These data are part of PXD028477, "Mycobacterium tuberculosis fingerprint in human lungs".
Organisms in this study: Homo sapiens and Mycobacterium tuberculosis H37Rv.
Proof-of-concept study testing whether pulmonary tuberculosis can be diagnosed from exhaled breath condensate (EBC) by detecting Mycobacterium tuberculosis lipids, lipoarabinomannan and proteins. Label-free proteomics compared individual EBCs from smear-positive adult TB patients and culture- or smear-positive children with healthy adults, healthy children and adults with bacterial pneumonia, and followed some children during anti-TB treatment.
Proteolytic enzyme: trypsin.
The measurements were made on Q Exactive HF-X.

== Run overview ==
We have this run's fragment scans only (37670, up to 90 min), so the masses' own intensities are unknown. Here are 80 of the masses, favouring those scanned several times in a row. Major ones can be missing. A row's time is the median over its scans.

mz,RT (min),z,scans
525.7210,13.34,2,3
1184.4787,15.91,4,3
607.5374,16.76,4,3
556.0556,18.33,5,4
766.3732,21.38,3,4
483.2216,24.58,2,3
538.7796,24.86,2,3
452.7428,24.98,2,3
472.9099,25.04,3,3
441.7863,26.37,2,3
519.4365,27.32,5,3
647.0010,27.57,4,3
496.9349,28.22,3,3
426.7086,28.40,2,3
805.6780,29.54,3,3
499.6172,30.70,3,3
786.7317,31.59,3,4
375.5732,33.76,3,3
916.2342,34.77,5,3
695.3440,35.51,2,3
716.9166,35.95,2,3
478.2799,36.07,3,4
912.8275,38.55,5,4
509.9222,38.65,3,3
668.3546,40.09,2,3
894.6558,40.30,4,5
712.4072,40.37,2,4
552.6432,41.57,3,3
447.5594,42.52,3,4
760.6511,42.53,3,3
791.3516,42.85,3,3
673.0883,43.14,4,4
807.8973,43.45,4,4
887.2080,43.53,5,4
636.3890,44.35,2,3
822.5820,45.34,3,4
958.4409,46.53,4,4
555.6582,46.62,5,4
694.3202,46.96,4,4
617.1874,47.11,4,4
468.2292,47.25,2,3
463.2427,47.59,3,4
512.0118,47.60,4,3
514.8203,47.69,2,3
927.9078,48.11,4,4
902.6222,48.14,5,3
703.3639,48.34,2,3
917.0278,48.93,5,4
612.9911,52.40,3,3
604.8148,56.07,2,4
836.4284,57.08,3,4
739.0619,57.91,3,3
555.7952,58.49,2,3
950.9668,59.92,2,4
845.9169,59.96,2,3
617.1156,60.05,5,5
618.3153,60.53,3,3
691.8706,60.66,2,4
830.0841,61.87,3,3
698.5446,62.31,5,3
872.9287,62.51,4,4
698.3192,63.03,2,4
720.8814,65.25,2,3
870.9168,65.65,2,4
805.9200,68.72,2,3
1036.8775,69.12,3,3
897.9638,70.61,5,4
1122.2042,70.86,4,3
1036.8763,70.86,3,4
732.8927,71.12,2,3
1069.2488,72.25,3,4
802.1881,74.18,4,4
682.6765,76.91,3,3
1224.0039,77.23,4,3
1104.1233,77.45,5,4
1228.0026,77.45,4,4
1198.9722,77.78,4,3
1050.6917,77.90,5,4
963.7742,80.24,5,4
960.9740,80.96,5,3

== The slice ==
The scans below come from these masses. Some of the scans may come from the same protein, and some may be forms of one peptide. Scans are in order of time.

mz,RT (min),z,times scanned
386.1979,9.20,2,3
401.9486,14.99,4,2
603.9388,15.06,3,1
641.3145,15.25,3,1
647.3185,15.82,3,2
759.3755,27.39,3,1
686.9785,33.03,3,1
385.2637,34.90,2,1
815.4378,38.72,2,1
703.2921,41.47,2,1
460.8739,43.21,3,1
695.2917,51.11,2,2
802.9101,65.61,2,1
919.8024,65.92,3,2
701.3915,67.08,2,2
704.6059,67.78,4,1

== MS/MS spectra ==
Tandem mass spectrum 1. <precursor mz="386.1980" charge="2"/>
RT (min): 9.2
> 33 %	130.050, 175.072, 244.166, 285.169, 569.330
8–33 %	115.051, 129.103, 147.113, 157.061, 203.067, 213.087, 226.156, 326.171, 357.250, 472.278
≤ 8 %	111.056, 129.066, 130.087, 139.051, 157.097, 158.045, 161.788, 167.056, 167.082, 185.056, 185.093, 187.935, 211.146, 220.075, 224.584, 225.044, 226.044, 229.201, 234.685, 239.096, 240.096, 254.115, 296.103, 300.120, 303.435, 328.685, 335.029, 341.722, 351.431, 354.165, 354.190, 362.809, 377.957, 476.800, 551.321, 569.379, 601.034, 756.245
Ion assignments: y1-18 at 129.103, y1-17 at 130.087, y1 at 147.113, int(SP-28) at 157.097, int(SP-18) at 167.082, a2 at 175.072, b2-18 at 185.056, int(SP) at 185.093, b2 at 203.067, int(LP) at 211.146, int(PD) at 213.087, y2-18 at 226.156, y2 at 244.166, y5^2+ at 285.169, b3 at 300.120, int(PDL) at 326.171, y6^2+ at 328.685, y3 at 357.250, y4 at 472.278, y5-18 at 551.321, y5 at 569.330
Suggested sequence: DSPDLPK
Posterior probability: 0.99
Other candidates: none close

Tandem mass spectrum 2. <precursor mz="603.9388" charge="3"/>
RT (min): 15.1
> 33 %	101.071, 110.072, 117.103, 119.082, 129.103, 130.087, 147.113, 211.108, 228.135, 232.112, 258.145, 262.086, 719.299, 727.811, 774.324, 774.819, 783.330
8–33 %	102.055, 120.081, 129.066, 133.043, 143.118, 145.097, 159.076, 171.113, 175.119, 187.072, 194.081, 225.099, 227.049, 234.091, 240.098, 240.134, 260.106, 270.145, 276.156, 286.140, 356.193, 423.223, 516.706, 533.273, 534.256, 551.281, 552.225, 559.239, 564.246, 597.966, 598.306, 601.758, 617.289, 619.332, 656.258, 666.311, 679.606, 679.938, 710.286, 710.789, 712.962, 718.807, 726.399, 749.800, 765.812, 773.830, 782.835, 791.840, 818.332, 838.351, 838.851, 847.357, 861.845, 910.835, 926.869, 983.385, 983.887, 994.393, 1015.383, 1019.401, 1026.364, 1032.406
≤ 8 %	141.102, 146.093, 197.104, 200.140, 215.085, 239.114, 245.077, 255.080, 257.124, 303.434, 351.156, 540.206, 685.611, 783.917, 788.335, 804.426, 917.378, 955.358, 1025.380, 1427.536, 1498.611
Ion assignments: immonium E at 102.055, immonium H at 110.072, immonium F at 120.081, y1-18 at 129.103, y1-17 at 130.087, immonium C(cam) at 133.043, y1 at 147.113, y2-18 at 258.145, y2 at 276.156, y6^2+ at 351.156, y9^2+ at 516.706, y10^2+ at 552.225, y5 at 564.246, y11^2+ at 601.758, y7 at 788.335, y8 at 917.378, y9-17 at 1015.383, y9 at 1032.406
Suggested sequence: FAKTC[+57.0215]VADESHAGC[+57.0215]EK
Posterior probability: 0.99
Other candidates: none close

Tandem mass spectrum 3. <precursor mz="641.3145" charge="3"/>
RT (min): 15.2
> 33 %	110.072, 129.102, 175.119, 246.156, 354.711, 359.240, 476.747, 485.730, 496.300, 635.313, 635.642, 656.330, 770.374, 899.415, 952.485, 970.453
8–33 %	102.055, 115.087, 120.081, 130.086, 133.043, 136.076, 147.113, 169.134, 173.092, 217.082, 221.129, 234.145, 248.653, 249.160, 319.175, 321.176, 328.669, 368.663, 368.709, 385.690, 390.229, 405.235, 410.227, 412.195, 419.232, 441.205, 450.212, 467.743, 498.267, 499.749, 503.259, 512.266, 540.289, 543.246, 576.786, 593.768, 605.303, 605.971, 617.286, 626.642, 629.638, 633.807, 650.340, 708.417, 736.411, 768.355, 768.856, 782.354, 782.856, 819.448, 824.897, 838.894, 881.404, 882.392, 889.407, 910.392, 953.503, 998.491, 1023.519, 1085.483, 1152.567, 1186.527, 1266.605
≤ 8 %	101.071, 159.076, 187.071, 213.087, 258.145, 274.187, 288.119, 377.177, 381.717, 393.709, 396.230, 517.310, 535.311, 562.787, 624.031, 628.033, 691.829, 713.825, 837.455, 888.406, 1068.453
Ion assignments: immonium E at 102.055, immonium H at 110.072, immonium C(cam) at 133.043, int(GT) at 159.076, y1 at 175.119, int(DA) at 187.071, int(TD) at 217.082, y2 at 246.156, y4^2+ at 248.653, int(TDA) at 288.119, b6^2+ at 319.175, y5^2+ at 328.669, y3 at 359.240, b7^2+ at 368.709, y6-17^2+ at 377.177, y6^2+ at 385.690, b8-18^2+ at 410.227, b4 at 412.195, b8^2+ at 419.232, y7-18^2+ at 441.205, y7^2+ at 450.212, b9-18^2+ at 467.743, b9^2+ at 476.747, y8^2+ at 485.730, y4 at 496.300, b10-18^2+ at 503.259, b10^2+ at 512.266, b5 at 540.289, y9^2+ at 543.246, b11^2+ at 576.786, y10^2+ at 593.768, b12^2+ at 633.807, p-18^3+ at 635.313, p-17^3+ at 635.642, y5 at 656.330, y12^2+ at 691.829, a7 at 708.417, b13^2+ at 713.825, b7 at 736.411, y6 at 770.374, b14^2+ at 782.354, b14^2+ iso1 at 782.856, b8-18 at 819.448, b8 at 837.455, b15^2+ at 838.894, y7-18 at 881.404, y7-17 at 882.392, y7 at 899.415, b9 at 952.485, y8 at 970.453, b10 at 1023.519, y9-17 at 1068.453, y9 at 1085.483, b11 at 1152.567, y10 at 1186.527, b12 at 1266.605
Suggested sequence: D[-18.0106]GTRKPVTDAENC[+57.0215]HLAR
Posterior probability: 0.55
Other candidates: DGT[-18.0106]RKPVTDAENC[+57.0215]HLAR, 0.30

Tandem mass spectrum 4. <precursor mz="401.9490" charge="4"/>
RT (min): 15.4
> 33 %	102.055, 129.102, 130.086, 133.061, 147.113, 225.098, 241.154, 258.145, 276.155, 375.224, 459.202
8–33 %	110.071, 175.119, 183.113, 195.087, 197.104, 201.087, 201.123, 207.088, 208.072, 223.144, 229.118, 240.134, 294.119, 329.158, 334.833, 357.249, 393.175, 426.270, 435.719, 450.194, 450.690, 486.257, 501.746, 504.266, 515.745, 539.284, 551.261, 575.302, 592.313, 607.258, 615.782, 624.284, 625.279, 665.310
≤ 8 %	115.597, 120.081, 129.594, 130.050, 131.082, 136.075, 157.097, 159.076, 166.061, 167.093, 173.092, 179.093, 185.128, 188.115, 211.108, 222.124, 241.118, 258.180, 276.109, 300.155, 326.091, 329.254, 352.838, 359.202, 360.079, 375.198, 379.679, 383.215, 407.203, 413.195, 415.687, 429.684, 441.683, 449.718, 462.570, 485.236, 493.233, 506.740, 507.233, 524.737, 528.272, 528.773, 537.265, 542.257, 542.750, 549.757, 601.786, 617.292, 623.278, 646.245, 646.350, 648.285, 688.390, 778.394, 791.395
Ion assignments: immonium E at 102.055, a2 at 129.102, y1-17 at 130.086, y1 at 147.113, b2 at 157.097, y3^2+ at 188.115, y2-18 at 258.145, y2 at 276.155, y3 at 375.224, b11^2+ at 542.257, y9-18^2+ at 551.261, b12-17^2+ at 607.258, b12^2+ at 615.782, y11^2+ at 617.292, b13^2+ at 665.310
Suggested sequence: GVNTGGREPNTM[+15.9949]VEK
Posterior probability: 0.55
Other candidates: none close
Source protein: Transport and Golgi organization protein 1 homolog (MIA3, Q5JRA6), if the peptide is right

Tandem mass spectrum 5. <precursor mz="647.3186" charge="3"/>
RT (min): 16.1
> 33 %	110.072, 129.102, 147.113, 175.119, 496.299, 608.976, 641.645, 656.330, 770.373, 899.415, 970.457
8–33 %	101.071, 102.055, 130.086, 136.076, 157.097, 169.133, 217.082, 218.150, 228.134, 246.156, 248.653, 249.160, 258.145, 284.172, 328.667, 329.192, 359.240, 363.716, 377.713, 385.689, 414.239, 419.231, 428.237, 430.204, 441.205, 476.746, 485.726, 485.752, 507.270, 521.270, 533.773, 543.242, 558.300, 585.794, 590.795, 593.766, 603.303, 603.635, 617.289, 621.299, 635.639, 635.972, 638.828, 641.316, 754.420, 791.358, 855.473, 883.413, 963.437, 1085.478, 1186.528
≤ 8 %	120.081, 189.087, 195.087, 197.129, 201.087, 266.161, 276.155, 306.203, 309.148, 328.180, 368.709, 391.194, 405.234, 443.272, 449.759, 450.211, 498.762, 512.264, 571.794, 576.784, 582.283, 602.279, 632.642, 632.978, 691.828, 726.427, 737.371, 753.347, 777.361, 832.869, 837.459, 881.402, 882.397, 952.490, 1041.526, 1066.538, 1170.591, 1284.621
Ion assignments: immonium E at 102.055, immonium H at 110.072, int(PV-28) at 169.133, y1 at 175.119, int(TD-28) at 189.087, int(PV) at 197.129, int(AE) at 201.087, int(TD) at 217.082, y2 at 246.156, y4^2+ at 248.653, b6^2+ at 328.180, y5^2+ at 328.667, y3 at 359.240, b7-18^2+ at 368.709, b7^2+ at 377.713, y6^2+ at 385.689, b8-18^2+ at 419.231, b8^2+ at 428.237, b4 at 430.204, y7-18^2+ at 441.205, int(GTRK) at 443.272, y7^2+ at 450.211, b9-18^2+ at 476.746, y8^2+ at 485.726, b9^2+ at 485.752, y4 at 496.299, b10-18^2+ at 512.264, b10^2+ at 521.270, y9^2+ at 543.242, b5 at 558.300, b11-18^2+ at 576.784, b11^2+ at 585.794, y10^2+ at 593.766, y16^3+ at 608.976, p-18^3+ at 641.316, p-17^3+ at 641.645, y5 at 656.330, y12^2+ at 691.828, a7 at 726.427, y6-17 at 753.347, b7 at 754.420, y6 at 770.373, b14^2+ at 791.358, b8-18 at 837.459, b8 at 855.473, y7-18 at 881.402, y7-17 at 882.397, b16^2+ at 883.413, y7 at 899.415, b9-18 at 952.490, y8 at 970.457, b10 at 1041.526, y9 at 1085.478, y10 at 1186.528, b12 at 1284.621
Suggested sequence: DGTRKPVTDAENC[+57.0215]HLAR
Posterior probability: 0.99
Other candidates: none close

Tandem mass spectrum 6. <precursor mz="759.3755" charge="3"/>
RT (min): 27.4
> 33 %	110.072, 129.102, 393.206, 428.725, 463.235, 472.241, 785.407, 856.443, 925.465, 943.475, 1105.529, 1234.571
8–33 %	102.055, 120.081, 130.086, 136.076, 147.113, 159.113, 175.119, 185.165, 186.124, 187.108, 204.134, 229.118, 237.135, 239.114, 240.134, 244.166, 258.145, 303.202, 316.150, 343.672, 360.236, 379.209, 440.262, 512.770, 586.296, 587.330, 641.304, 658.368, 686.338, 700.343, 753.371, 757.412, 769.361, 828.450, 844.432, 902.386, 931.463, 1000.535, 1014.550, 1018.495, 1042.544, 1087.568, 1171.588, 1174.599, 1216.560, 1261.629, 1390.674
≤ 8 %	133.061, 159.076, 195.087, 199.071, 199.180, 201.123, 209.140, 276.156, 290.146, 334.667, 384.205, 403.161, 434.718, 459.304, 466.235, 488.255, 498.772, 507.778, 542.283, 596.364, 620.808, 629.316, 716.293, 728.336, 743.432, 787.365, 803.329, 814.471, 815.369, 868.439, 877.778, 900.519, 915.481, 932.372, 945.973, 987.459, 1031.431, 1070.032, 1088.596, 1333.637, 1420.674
Ion assignments: immonium E at 102.055, immonium H at 110.072, immonium F at 120.081, y1-18 at 129.102, y1-17 at 130.086, y1 at 147.113, int(AS) at 159.076, y2-18 at 186.124, y2-17 at 187.108, int(VE-28) at 201.123, y2 at 204.134, int(HV-28) at 209.140, int(VE) at 229.118, int(HV) at 237.135, int(HT) at 239.114, int(VAS-18) at 240.134, int(VAS) at 258.145, b2-18 at 276.156, y3 at 303.202, int(SVE) at 316.150, b6-18^2+ at 334.667, b6^2+ at 343.672, b7-18^2+ at 384.205, b7^2+ at 393.206, b8^2+ at 428.725, y4 at 440.262, b9-18^2+ at 463.235, y9^2+ at 466.235, b9^2+ at 472.241, b10-18^2+ at 512.770, b4 at 542.283, b11^2+ at 586.296, y5 at 587.330, b12-18^2+ at 620.808, b5 at 629.316, y6 at 658.368, b6 at 686.338, p-18^3+ at 753.371, a7 at 757.412, b7 at 785.407, a8 at 828.450, y8 at 844.432, b8 at 856.443, a9 at 915.481, b9-18 at 925.465, y9 at 931.463, b9 at 943.475, b19^2+ at 987.459, a10 at 1014.550, y10 at 1018.495, b10 at 1042.544, y11 at 1105.529, b11 at 1171.588, y12-18 at 1216.560, y12 at 1234.571, y13 at 1333.637, y14 at 1420.674
Suggested sequence: RHTFSGVASVESSSGEAFHVGK
Posterior probability: 0.99
Other candidates: none close

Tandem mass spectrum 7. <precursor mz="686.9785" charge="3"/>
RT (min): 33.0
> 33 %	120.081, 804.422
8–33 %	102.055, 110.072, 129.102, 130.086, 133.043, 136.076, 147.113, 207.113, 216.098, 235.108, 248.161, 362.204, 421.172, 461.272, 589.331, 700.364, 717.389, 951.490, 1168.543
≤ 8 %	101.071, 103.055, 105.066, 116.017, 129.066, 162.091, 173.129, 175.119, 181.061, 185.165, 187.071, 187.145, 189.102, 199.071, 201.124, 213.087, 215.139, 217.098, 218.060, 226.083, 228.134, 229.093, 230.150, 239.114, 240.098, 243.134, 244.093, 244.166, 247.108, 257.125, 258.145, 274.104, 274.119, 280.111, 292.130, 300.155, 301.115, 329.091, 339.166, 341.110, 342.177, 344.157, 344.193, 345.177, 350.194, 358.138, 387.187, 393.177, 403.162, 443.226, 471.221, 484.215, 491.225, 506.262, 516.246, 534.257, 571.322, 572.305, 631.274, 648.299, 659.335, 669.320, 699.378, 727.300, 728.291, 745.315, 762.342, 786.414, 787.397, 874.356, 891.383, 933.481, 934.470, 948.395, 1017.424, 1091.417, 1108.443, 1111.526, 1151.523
Ion assignments: immonium Q at 101.071, immonium E at 102.055, immonium F at 120.081, y1-18 at 129.102, y1-17 at 130.086, immonium C(cam) at 133.043, y1 at 147.113, int(GE) at 187.071, a2 at 207.113, int(EL-28) at 215.139, int(SQ) at 216.098, b2-18 at 217.098, int(GC[+57.0215]) at 218.060, int(NE-18) at 226.083, int(LN) at 228.134, int(NN) at 229.093, y2-18 at 230.150, b2 at 235.108, int(EL) at 243.134, int(NE) at 244.093, y2 at 248.161, int(QQ) at 257.125, int(SGE) at 274.104, b3-18 at 274.119, b3 at 292.130, int(GEL) at 300.155, int(NEG) at 301.115, int(LNN) at 342.177, int(SQQ) at 344.157, y3-18 at 344.193, y3-17 at 345.177, y6-18^2+ at 350.194, int(NNE) at 358.138, y3 at 362.204, int(SGEL) at 387.187, a4 at 393.177, b4-18 at 403.162, b4 at 421.172, int(SQQV) at 443.226, y4 at 461.272, int(ELNN) at 471.221, int(FSQQ) at 491.225, a5 at 506.262, b5-18 at 516.246, b5 at 534.257, y5-18 at 571.322, y5-17 at 572.305, y5 at 589.331, b6-17 at 631.274, b6 at 648.299, y6-18 at 699.378, y6-17 at 700.364, y6 at 717.389, b7-17 at 745.315, b7 at 762.342, y7-18 at 786.414, y7-17 at 787.397, y7 at 804.422, b8-17 at 874.356, b8 at 891.383, y8-18 at 933.481, y8-17 at 934.470, y8 at 951.490, b10-17 at 1091.417, b10 at 1108.443, y9 at 1111.526, y10-17 at 1151.523, y10 at 1168.543
Suggested sequence: FSGELNNEGC[+57.0215]FSQQVNTK
Posterior probability: 0.99
Other candidates: none close

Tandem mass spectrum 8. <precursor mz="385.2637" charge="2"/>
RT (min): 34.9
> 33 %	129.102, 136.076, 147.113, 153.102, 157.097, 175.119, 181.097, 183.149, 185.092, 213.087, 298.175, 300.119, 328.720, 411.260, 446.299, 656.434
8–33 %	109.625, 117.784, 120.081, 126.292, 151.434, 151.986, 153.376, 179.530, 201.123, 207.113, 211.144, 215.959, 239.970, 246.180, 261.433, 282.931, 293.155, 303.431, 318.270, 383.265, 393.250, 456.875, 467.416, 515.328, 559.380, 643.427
Ion assignments: y1-18 at 129.102, y1 at 147.113, a2 at 183.149, b2 at 211.144, y2 at 246.180, int(PLS) at 298.175, y6^2+ at 328.720, a4 at 383.265, b4-18 at 393.250, b4 at 411.260, y4 at 446.299, y5 at 559.380, y6 at 656.434
Suggested sequence: IPLSLVK
Posterior probability: 0.85
Other candidates: LPLLSVK, 0.05

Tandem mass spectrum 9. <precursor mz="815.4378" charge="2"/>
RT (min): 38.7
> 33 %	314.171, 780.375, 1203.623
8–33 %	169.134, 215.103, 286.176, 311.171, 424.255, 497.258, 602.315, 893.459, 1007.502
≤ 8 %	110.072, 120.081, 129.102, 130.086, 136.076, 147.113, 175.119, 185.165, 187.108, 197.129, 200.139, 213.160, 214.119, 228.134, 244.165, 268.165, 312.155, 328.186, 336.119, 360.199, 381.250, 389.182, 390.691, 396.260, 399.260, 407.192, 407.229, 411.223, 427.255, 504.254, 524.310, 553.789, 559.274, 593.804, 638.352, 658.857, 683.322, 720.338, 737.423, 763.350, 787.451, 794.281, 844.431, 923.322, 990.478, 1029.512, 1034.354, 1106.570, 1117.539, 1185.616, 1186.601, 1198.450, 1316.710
Ion assignments: immonium H at 110.072, int(PV-28) at 169.134, y1 at 175.119, int(VI-28) at 185.165, a2 at 187.108, int(PV) at 197.129, int(NL-28) at 200.139, int(VI) at 213.160, int(VN) at 214.119, b2 at 215.103, int(NL) at 228.134, int(LPG) at 268.165, a3 at 286.176, int(PVN) at 311.171, b3 at 314.171, int(DVI) at 328.186, y3 at 360.199, y7^2+ at 390.691, a4 at 399.260, int(IPVN) at 424.255, b4 at 427.255, y4 at 497.258, y9^2+ at 504.254, b5 at 524.310, y10^2+ at 553.789, y11-17^2+ at 593.804, y11^2+ at 602.315, y12^2+ at 658.857, y6 at 683.322, b7 at 737.423, y7-17 at 763.350, y7 at 780.375, y8 at 893.459, y9-17 at 990.478, y9 at 1007.502, y10 at 1106.570, y11-18 at 1185.616, y11-17 at 1186.601, y11 at 1203.623, y12 at 1316.710
Suggested sequence: VDVIPVNLPGEHGQR
Posterior probability: 0.99
Other candidates: none close
Source protein: Fibronectin (FN1, P02751)

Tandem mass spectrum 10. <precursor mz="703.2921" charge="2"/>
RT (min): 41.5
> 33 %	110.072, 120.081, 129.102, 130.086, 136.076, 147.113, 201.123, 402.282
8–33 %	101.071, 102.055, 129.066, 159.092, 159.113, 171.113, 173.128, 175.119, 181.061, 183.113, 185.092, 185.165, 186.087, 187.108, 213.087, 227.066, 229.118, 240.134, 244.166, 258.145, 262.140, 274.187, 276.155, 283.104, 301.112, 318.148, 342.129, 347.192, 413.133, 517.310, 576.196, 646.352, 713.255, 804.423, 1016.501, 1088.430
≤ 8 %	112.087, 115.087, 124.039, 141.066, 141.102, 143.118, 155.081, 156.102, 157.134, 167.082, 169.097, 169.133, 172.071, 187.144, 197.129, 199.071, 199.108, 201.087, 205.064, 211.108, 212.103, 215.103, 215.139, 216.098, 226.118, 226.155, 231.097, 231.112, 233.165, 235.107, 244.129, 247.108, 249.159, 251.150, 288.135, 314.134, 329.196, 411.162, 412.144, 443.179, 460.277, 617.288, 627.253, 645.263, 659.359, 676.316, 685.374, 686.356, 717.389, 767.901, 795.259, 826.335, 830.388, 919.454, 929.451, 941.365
Ion assignments: immonium H at 110.072, immonium F at 120.081, y1-18 at 129.102, y1-17 at 130.086, immonium Y at 136.076, a2 at 143.118, y1 at 147.113, b2 at 171.113, y2-18 at 244.129, y2 at 262.140, b3 at 318.148, y3 at 413.133, y4 at 576.196, y5 at 713.255, y6 at 826.335, b7 at 830.388, b8-64 at 929.451, y7 at 941.365, y8 at 1088.430
Suggested sequence: LGM[+15.9949]FDLHYC[+47.9847]DK
Posterior probability: 0.90
Other candidates: none close

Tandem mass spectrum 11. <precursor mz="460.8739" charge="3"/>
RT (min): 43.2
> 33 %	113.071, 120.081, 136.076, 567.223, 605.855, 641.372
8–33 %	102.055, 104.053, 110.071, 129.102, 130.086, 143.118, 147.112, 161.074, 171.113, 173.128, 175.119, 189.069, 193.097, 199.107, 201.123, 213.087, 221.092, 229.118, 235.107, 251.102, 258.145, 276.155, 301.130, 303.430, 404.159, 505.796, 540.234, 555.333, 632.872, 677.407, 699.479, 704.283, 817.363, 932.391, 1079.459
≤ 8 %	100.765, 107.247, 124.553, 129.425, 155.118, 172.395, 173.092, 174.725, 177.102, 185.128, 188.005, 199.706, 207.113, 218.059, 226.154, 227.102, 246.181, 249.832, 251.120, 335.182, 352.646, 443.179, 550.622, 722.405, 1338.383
Ion assignments: immonium M at 104.053, immonium H at 110.071, immonium F at 120.081, y1-18 at 129.102, y1-17 at 130.086, immonium Y at 136.076, a2 at 143.118, y1 at 147.112, int(GM-28) at 161.074, b2 at 171.113, int(GM) at 189.069, int(DL-28) at 201.123, y2-17 at 227.102, int(DL) at 229.118, int(HY) at 301.130, y5^2+ at 352.646, y3 at 404.159, y8^2+ at 540.234, y4 at 567.223, y5 at 704.283, y6 at 817.363, y7 at 932.391, y8 at 1079.459
Suggested sequence: LGMFDLHYC[+57.0215]D[-18.0106]K
Posterior probability: 0.90
Other candidates: none close

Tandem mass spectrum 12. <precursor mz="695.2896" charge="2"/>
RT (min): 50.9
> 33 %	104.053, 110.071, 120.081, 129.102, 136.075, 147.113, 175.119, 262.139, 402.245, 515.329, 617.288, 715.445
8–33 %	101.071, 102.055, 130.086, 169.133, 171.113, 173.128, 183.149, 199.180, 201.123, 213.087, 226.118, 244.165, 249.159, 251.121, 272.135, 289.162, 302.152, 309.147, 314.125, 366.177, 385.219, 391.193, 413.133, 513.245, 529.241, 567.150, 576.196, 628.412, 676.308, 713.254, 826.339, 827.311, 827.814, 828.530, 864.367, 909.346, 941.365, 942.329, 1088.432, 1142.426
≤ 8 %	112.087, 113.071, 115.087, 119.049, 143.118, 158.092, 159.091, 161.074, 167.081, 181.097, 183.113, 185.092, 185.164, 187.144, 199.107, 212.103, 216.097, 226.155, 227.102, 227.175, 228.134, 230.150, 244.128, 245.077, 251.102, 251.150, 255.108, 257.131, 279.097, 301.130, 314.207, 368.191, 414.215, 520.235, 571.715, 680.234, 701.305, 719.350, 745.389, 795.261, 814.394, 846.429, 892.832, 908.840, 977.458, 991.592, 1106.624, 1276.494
Relative to scan 10, the neutral mass is about 16.01 Da lighter. Recurring here: that scan's y1, y2, y3, y4, y5, y6, y7 and y8. Shifted by that mass: scan 10's b3 to 302.152, b7 to 814.394.
Ion assignments: immonium M at 104.053, immonium H at 110.071, immonium F at 120.081, y1-18 at 129.102, y1-17 at 130.086, immonium Y at 136.075, a2 at 143.118, y1 at 147.113, b2 at 171.113, y2-18 at 244.128, y2 at 262.139, b3 at 302.152, int(DLH) at 366.177, y3 at 413.133, int(LHY) at 414.215, int(FDLH) at 513.245, int(DLHY) at 529.241, int(HYC[+47.9847]D) at 567.150, y4 at 576.196, y5 at 713.254, b7 at 814.394, y6 at 826.339, y7 at 941.365, b8 at 977.458, y8 at 1088.432, y10 at 1276.494
Suggested sequence: LGMFDLHYC[+47.9847]DK
Posterior probability: 0.90
Other candidates: none close

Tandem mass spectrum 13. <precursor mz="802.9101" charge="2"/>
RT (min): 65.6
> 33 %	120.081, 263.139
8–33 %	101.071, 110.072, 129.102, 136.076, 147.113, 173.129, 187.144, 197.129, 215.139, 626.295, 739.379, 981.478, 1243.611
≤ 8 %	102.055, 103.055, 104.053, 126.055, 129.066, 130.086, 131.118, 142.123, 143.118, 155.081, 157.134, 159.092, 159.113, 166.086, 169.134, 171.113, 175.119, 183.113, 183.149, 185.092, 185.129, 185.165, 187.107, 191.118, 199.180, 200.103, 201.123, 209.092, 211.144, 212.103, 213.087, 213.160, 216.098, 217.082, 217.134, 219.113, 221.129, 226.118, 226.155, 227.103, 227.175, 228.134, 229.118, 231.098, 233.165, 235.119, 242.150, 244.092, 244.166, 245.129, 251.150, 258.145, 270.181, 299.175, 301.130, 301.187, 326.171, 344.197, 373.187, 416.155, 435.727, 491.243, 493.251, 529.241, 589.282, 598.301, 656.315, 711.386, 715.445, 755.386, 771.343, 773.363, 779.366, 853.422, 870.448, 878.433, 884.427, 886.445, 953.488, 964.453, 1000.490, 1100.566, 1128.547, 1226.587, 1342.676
Ion assignments: immonium Q at 101.071, immonium H at 110.072, immonium F at 120.081, immonium Y at 136.076, y1 at 166.086, int(PL-28) at 183.149, a2 at 187.144, b2-18 at 197.129, int(LD-28) at 201.123, int(PL) at 211.144, b2 at 215.139, int(QP) at 226.118, int(LN) at 228.134, int(LD) at 229.118, y2-18 at 245.129, int(HL) at 251.150, y2 at 263.139, int(YH) at 301.130, int(PLD) at 326.171, b3-18 at 344.197, y3-18 at 373.187, int(DYH) at 416.155, int(HLNQ) at 493.251, int(LDYH) at 529.241, int(PLDYH) at 626.295, int(PLDYHL) at 739.379, y6 at 755.386, y9-18 at 1128.547, y10-17 at 1226.587, y10 at 1243.611, b11 at 1342.676
Suggested sequence: LTFPLDYHLNQPF
Posterior probability: 0.99
Other candidates: none close

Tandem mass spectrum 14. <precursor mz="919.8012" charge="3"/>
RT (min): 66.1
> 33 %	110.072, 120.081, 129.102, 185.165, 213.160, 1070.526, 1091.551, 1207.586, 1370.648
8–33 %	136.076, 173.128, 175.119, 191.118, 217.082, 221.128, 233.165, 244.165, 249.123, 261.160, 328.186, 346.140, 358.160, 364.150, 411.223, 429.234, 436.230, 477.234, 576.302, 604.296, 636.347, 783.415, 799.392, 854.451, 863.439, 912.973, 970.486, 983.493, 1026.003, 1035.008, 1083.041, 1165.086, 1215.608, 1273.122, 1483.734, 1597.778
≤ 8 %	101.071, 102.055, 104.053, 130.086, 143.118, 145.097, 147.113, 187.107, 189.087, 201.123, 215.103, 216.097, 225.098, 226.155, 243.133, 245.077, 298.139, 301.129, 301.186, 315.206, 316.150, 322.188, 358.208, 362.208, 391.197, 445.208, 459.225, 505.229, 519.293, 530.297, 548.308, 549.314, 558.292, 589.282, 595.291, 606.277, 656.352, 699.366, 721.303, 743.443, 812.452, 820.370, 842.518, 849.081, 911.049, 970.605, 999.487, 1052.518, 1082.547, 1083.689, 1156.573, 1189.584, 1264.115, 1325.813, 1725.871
Ion assignments: immonium E at 102.055, immonium H at 110.072, immonium F at 120.081, immonium Y at 136.076, int(SI-28) at 173.128, y1 at 175.119, a2 at 185.165, int(VD-28) at 187.107, int(DT-28) at 189.087, int(SI) at 201.123, b2 at 213.160, int(VD) at 215.103, int(DT) at 217.082, int(TF-28) at 221.128, int(HS) at 225.098, int(FL-28) at 233.165, int(LE) at 243.133, int(ED) at 245.077, int(TF) at 249.123, int(FL) at 261.160, int(VDT-18) at 298.139, int(YH) at 301.129, int(VDT) at 316.150, y2 at 322.188, b3 at 328.186, int(DTF-18) at 346.140, int(LED) at 358.160, int(TFL) at 362.208, int(DTF) at 364.150, int(NLY) at 391.197, b4-18 at 411.223, b4 at 429.234, y3 at 436.230, int(DTFL) at 477.234, int(FLED) at 505.229, int(KNLY) at 519.293, a5 at 548.308, y4 at 549.314, b5-18 at 558.292, b5 at 576.302, y10-18^2+ at 595.291, y10^2+ at 604.296, y5 at 636.347, y6 at 783.415, y13^2+ at 799.392, y21^3+ at 849.081, y7 at 854.451, y14^2+ at 863.439, y15^2+ at 912.973, y16^2+ at 970.486, y8 at 983.493, y17-18^2+ at 1026.003, y17^2+ at 1035.008, y9-18 at 1052.518, y9 at 1070.526, y18-18^2+ at 1082.547, y18-17^2+ at 1083.041, y18^2+ at 1091.551, y19-17^2+ at 1156.573, y19^2+ at 1165.086, y10-18 at 1189.584, y10 at 1207.586, y20^2+ at 1215.608, y21-18^2+ at 1264.115, y21^2+ at 1273.122, y11 at 1370.648, y12 at 1483.734, y13 at 1597.778, y14 at 1725.871
Suggested sequence: LVDTFLEDVKNLYHSEAFSINFR
Posterior probability: 0.99
Other candidates: none close

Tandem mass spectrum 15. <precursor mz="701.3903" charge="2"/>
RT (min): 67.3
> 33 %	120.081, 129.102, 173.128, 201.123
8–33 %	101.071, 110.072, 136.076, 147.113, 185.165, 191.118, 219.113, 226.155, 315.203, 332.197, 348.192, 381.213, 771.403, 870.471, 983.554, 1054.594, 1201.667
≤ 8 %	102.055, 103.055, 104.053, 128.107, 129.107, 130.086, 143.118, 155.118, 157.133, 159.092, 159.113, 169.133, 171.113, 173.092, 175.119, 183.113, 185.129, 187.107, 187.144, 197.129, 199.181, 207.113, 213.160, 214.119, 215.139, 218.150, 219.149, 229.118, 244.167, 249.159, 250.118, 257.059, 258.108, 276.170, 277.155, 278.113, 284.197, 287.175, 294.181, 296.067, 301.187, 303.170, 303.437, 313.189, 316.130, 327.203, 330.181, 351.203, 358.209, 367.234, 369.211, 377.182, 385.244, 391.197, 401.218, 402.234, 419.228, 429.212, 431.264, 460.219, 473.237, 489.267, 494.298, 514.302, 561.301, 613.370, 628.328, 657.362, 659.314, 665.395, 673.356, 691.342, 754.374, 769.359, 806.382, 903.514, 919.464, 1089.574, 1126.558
Ion assignments: immonium F at 120.081, y1-18 at 129.102, y1-17 at 130.086, immonium Y at 136.076, y1 at 147.113, int(AL-28) at 157.133, a2 at 173.128, b2-18 at 183.113, int(AL) at 185.129, int(LV-28) at 185.165, int(FA-28) at 191.118, b2 at 201.123, int(LV) at 213.160, int(VN) at 214.119, int(FA) at 219.113, int(NY-28) at 250.118, y2-18 at 276.170, y2-17 at 277.155, int(NY) at 278.113, int(ALV) at 284.197, y2 at 294.181, int(LVN) at 327.203, b3-18 at 330.181, int(FAL) at 332.197, b3 at 348.192, int(VNY) at 377.182, y3 at 381.213, int(NYI) at 391.197, b4-18 at 401.218, b4 at 419.228, int(VFAL) at 431.264, y4 at 494.298, b5-18 at 514.302, b6-18 at 613.370, y5 at 657.362, y6-17 at 754.374, y6 at 771.403, y7 at 870.471, y8 at 983.554, y9 at 1054.594, y10 at 1201.667
Suggested sequence: TVFALVNYISFK
Posterior probability: 0.99
Other candidates: none close

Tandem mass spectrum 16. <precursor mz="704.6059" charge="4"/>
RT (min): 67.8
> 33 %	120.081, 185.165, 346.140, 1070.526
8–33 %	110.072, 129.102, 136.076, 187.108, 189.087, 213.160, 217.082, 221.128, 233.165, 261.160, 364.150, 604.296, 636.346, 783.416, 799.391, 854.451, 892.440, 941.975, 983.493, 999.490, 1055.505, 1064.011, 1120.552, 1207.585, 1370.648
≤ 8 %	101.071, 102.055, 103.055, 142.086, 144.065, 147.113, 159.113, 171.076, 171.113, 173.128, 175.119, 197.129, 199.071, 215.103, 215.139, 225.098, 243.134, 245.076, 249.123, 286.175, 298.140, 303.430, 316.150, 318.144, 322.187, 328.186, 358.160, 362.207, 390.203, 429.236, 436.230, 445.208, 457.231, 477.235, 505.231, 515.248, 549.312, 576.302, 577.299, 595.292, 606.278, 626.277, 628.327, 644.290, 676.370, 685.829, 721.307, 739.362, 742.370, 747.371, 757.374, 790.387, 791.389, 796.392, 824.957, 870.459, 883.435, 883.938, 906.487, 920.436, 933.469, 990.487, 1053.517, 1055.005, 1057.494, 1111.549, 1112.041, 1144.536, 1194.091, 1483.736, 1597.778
Relative to scan 14, the neutral mass is about 58.01 Da heavier. The peaks in common include scan 14's y8, y9, y10, y10^2+, y11, y12, y13 and y13^2+. Moved by the same mass, divided by the ion's charge: scan 14's y14^2+ to 892.440, y15^2+ to 941.975, y16^2+ to 999.490, y17^2+ to 1064.011, y18^2+ to 1120.552.
Ion assignments: immonium E at 102.055, immonium H at 110.072, immonium F at 120.081, immonium Y at 136.076, y1 at 175.119, a2 at 185.165, int(VD-28) at 187.108, int(DT-28) at 189.087, int(DT-18) at 199.071, b2 at 213.160, int(VD) at 215.103, int(LE-28) at 215.139, int(DT) at 217.082, int(TF-28) at 221.128, int(HS) at 225.098, int(FL-28) at 233.165, int(LE) at 243.134, int(ED) at 245.076, int(TF) at 249.123, int(FL) at 261.160, int(VK[+58.0055]) at 286.175, int(VDT-18) at 298.140, int(VDT) at 316.150, y2 at 322.187, b3 at 328.186, int(DTF-18) at 346.140, int(LED) at 358.160, int(TFL) at 362.207, int(DTF) at 364.150, int(FLE) at 390.203, b4 at 429.236, y3 at 436.230, int(LEDV) at 457.231, int(DTFL) at 477.235, int(FLED) at 505.231, int(DVK[+58.0055]N) at 515.248, y4 at 549.312, b5 at 576.302, int(K[+58.0055]NLY) at 577.299, y14^3+ at 595.292, y10^2+ at 604.296, y5 at 636.346, y11^2+ at 685.829, y12^2+ at 742.370, y18^3+ at 747.371, y6 at 783.416, y13-18^2+ at 790.387, y19^3+ at 796.392, y13^2+ at 799.391, y7 at 854.451, y14-18^2+ at 883.435, y14-18^2+ iso1 at 883.938, y14^2+ at 892.440, y15^2+ at 941.975, y8 at 983.493, y16-18^2+ at 990.487, y16^2+ at 999.490, y17-18^2+ at 1055.005, y17-17^2+ at 1055.505, y17^2+ at 1064.011, y9 at 1070.526, y18-18^2+ at 1111.549, y18-17^2+ at 1112.041, y18^2+ at 1120.552, y19^2+ at 1194.091, y10 at 1207.585, y11 at 1370.648, y12 at 1483.736, y13 at 1597.778
Suggested sequence: LVDTFLEDVK[+58.0055]NLYHSEAFSINFR
Posterior probability: 0.75
Other candidates: none close

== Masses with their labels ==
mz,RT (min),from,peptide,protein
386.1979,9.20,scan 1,DSPDLPK,-
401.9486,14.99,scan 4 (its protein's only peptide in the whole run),GVNTGGREPNTM[+15.9949]VEK (uncertain),"MIA3, if the peptide is right (rests on one peptide)"
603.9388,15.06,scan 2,FAKTC[+57.0215]VADESHAGC[+57.0215]EK,-
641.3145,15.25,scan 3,D[-18.0106]GTRKPVTDAENC[+57.0215]HLAR (site uncertain),-
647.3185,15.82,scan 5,DGTRKPVTDAENC[+57.0215]HLAR,-
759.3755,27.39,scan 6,RHTFSGVASVESSSGEAFHVGK,-
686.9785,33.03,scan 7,FSGELNNEGC[+57.0215]FSQQVNTK,-
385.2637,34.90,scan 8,IPLSLVK,-
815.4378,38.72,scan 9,VDVIPVNLPGEHGQR,FN1
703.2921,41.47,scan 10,LGM[+15.9949]FDLHYC[+47.9847]DK,-
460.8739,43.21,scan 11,LGMFDLHYC[+57.0215]D[-18.0106]K,-
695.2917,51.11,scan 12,LGMFDLHYC[+47.9847]DK,-
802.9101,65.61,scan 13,LTFPLDYHLNQPF,-
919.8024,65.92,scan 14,LVDTFLEDVKNLYHSEAFSINFR,-
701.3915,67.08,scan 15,TVFALVNYISFK,-
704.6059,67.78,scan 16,LVDTFLEDVK[+58.0055]NLYHSEAFSINFR (uncertain),-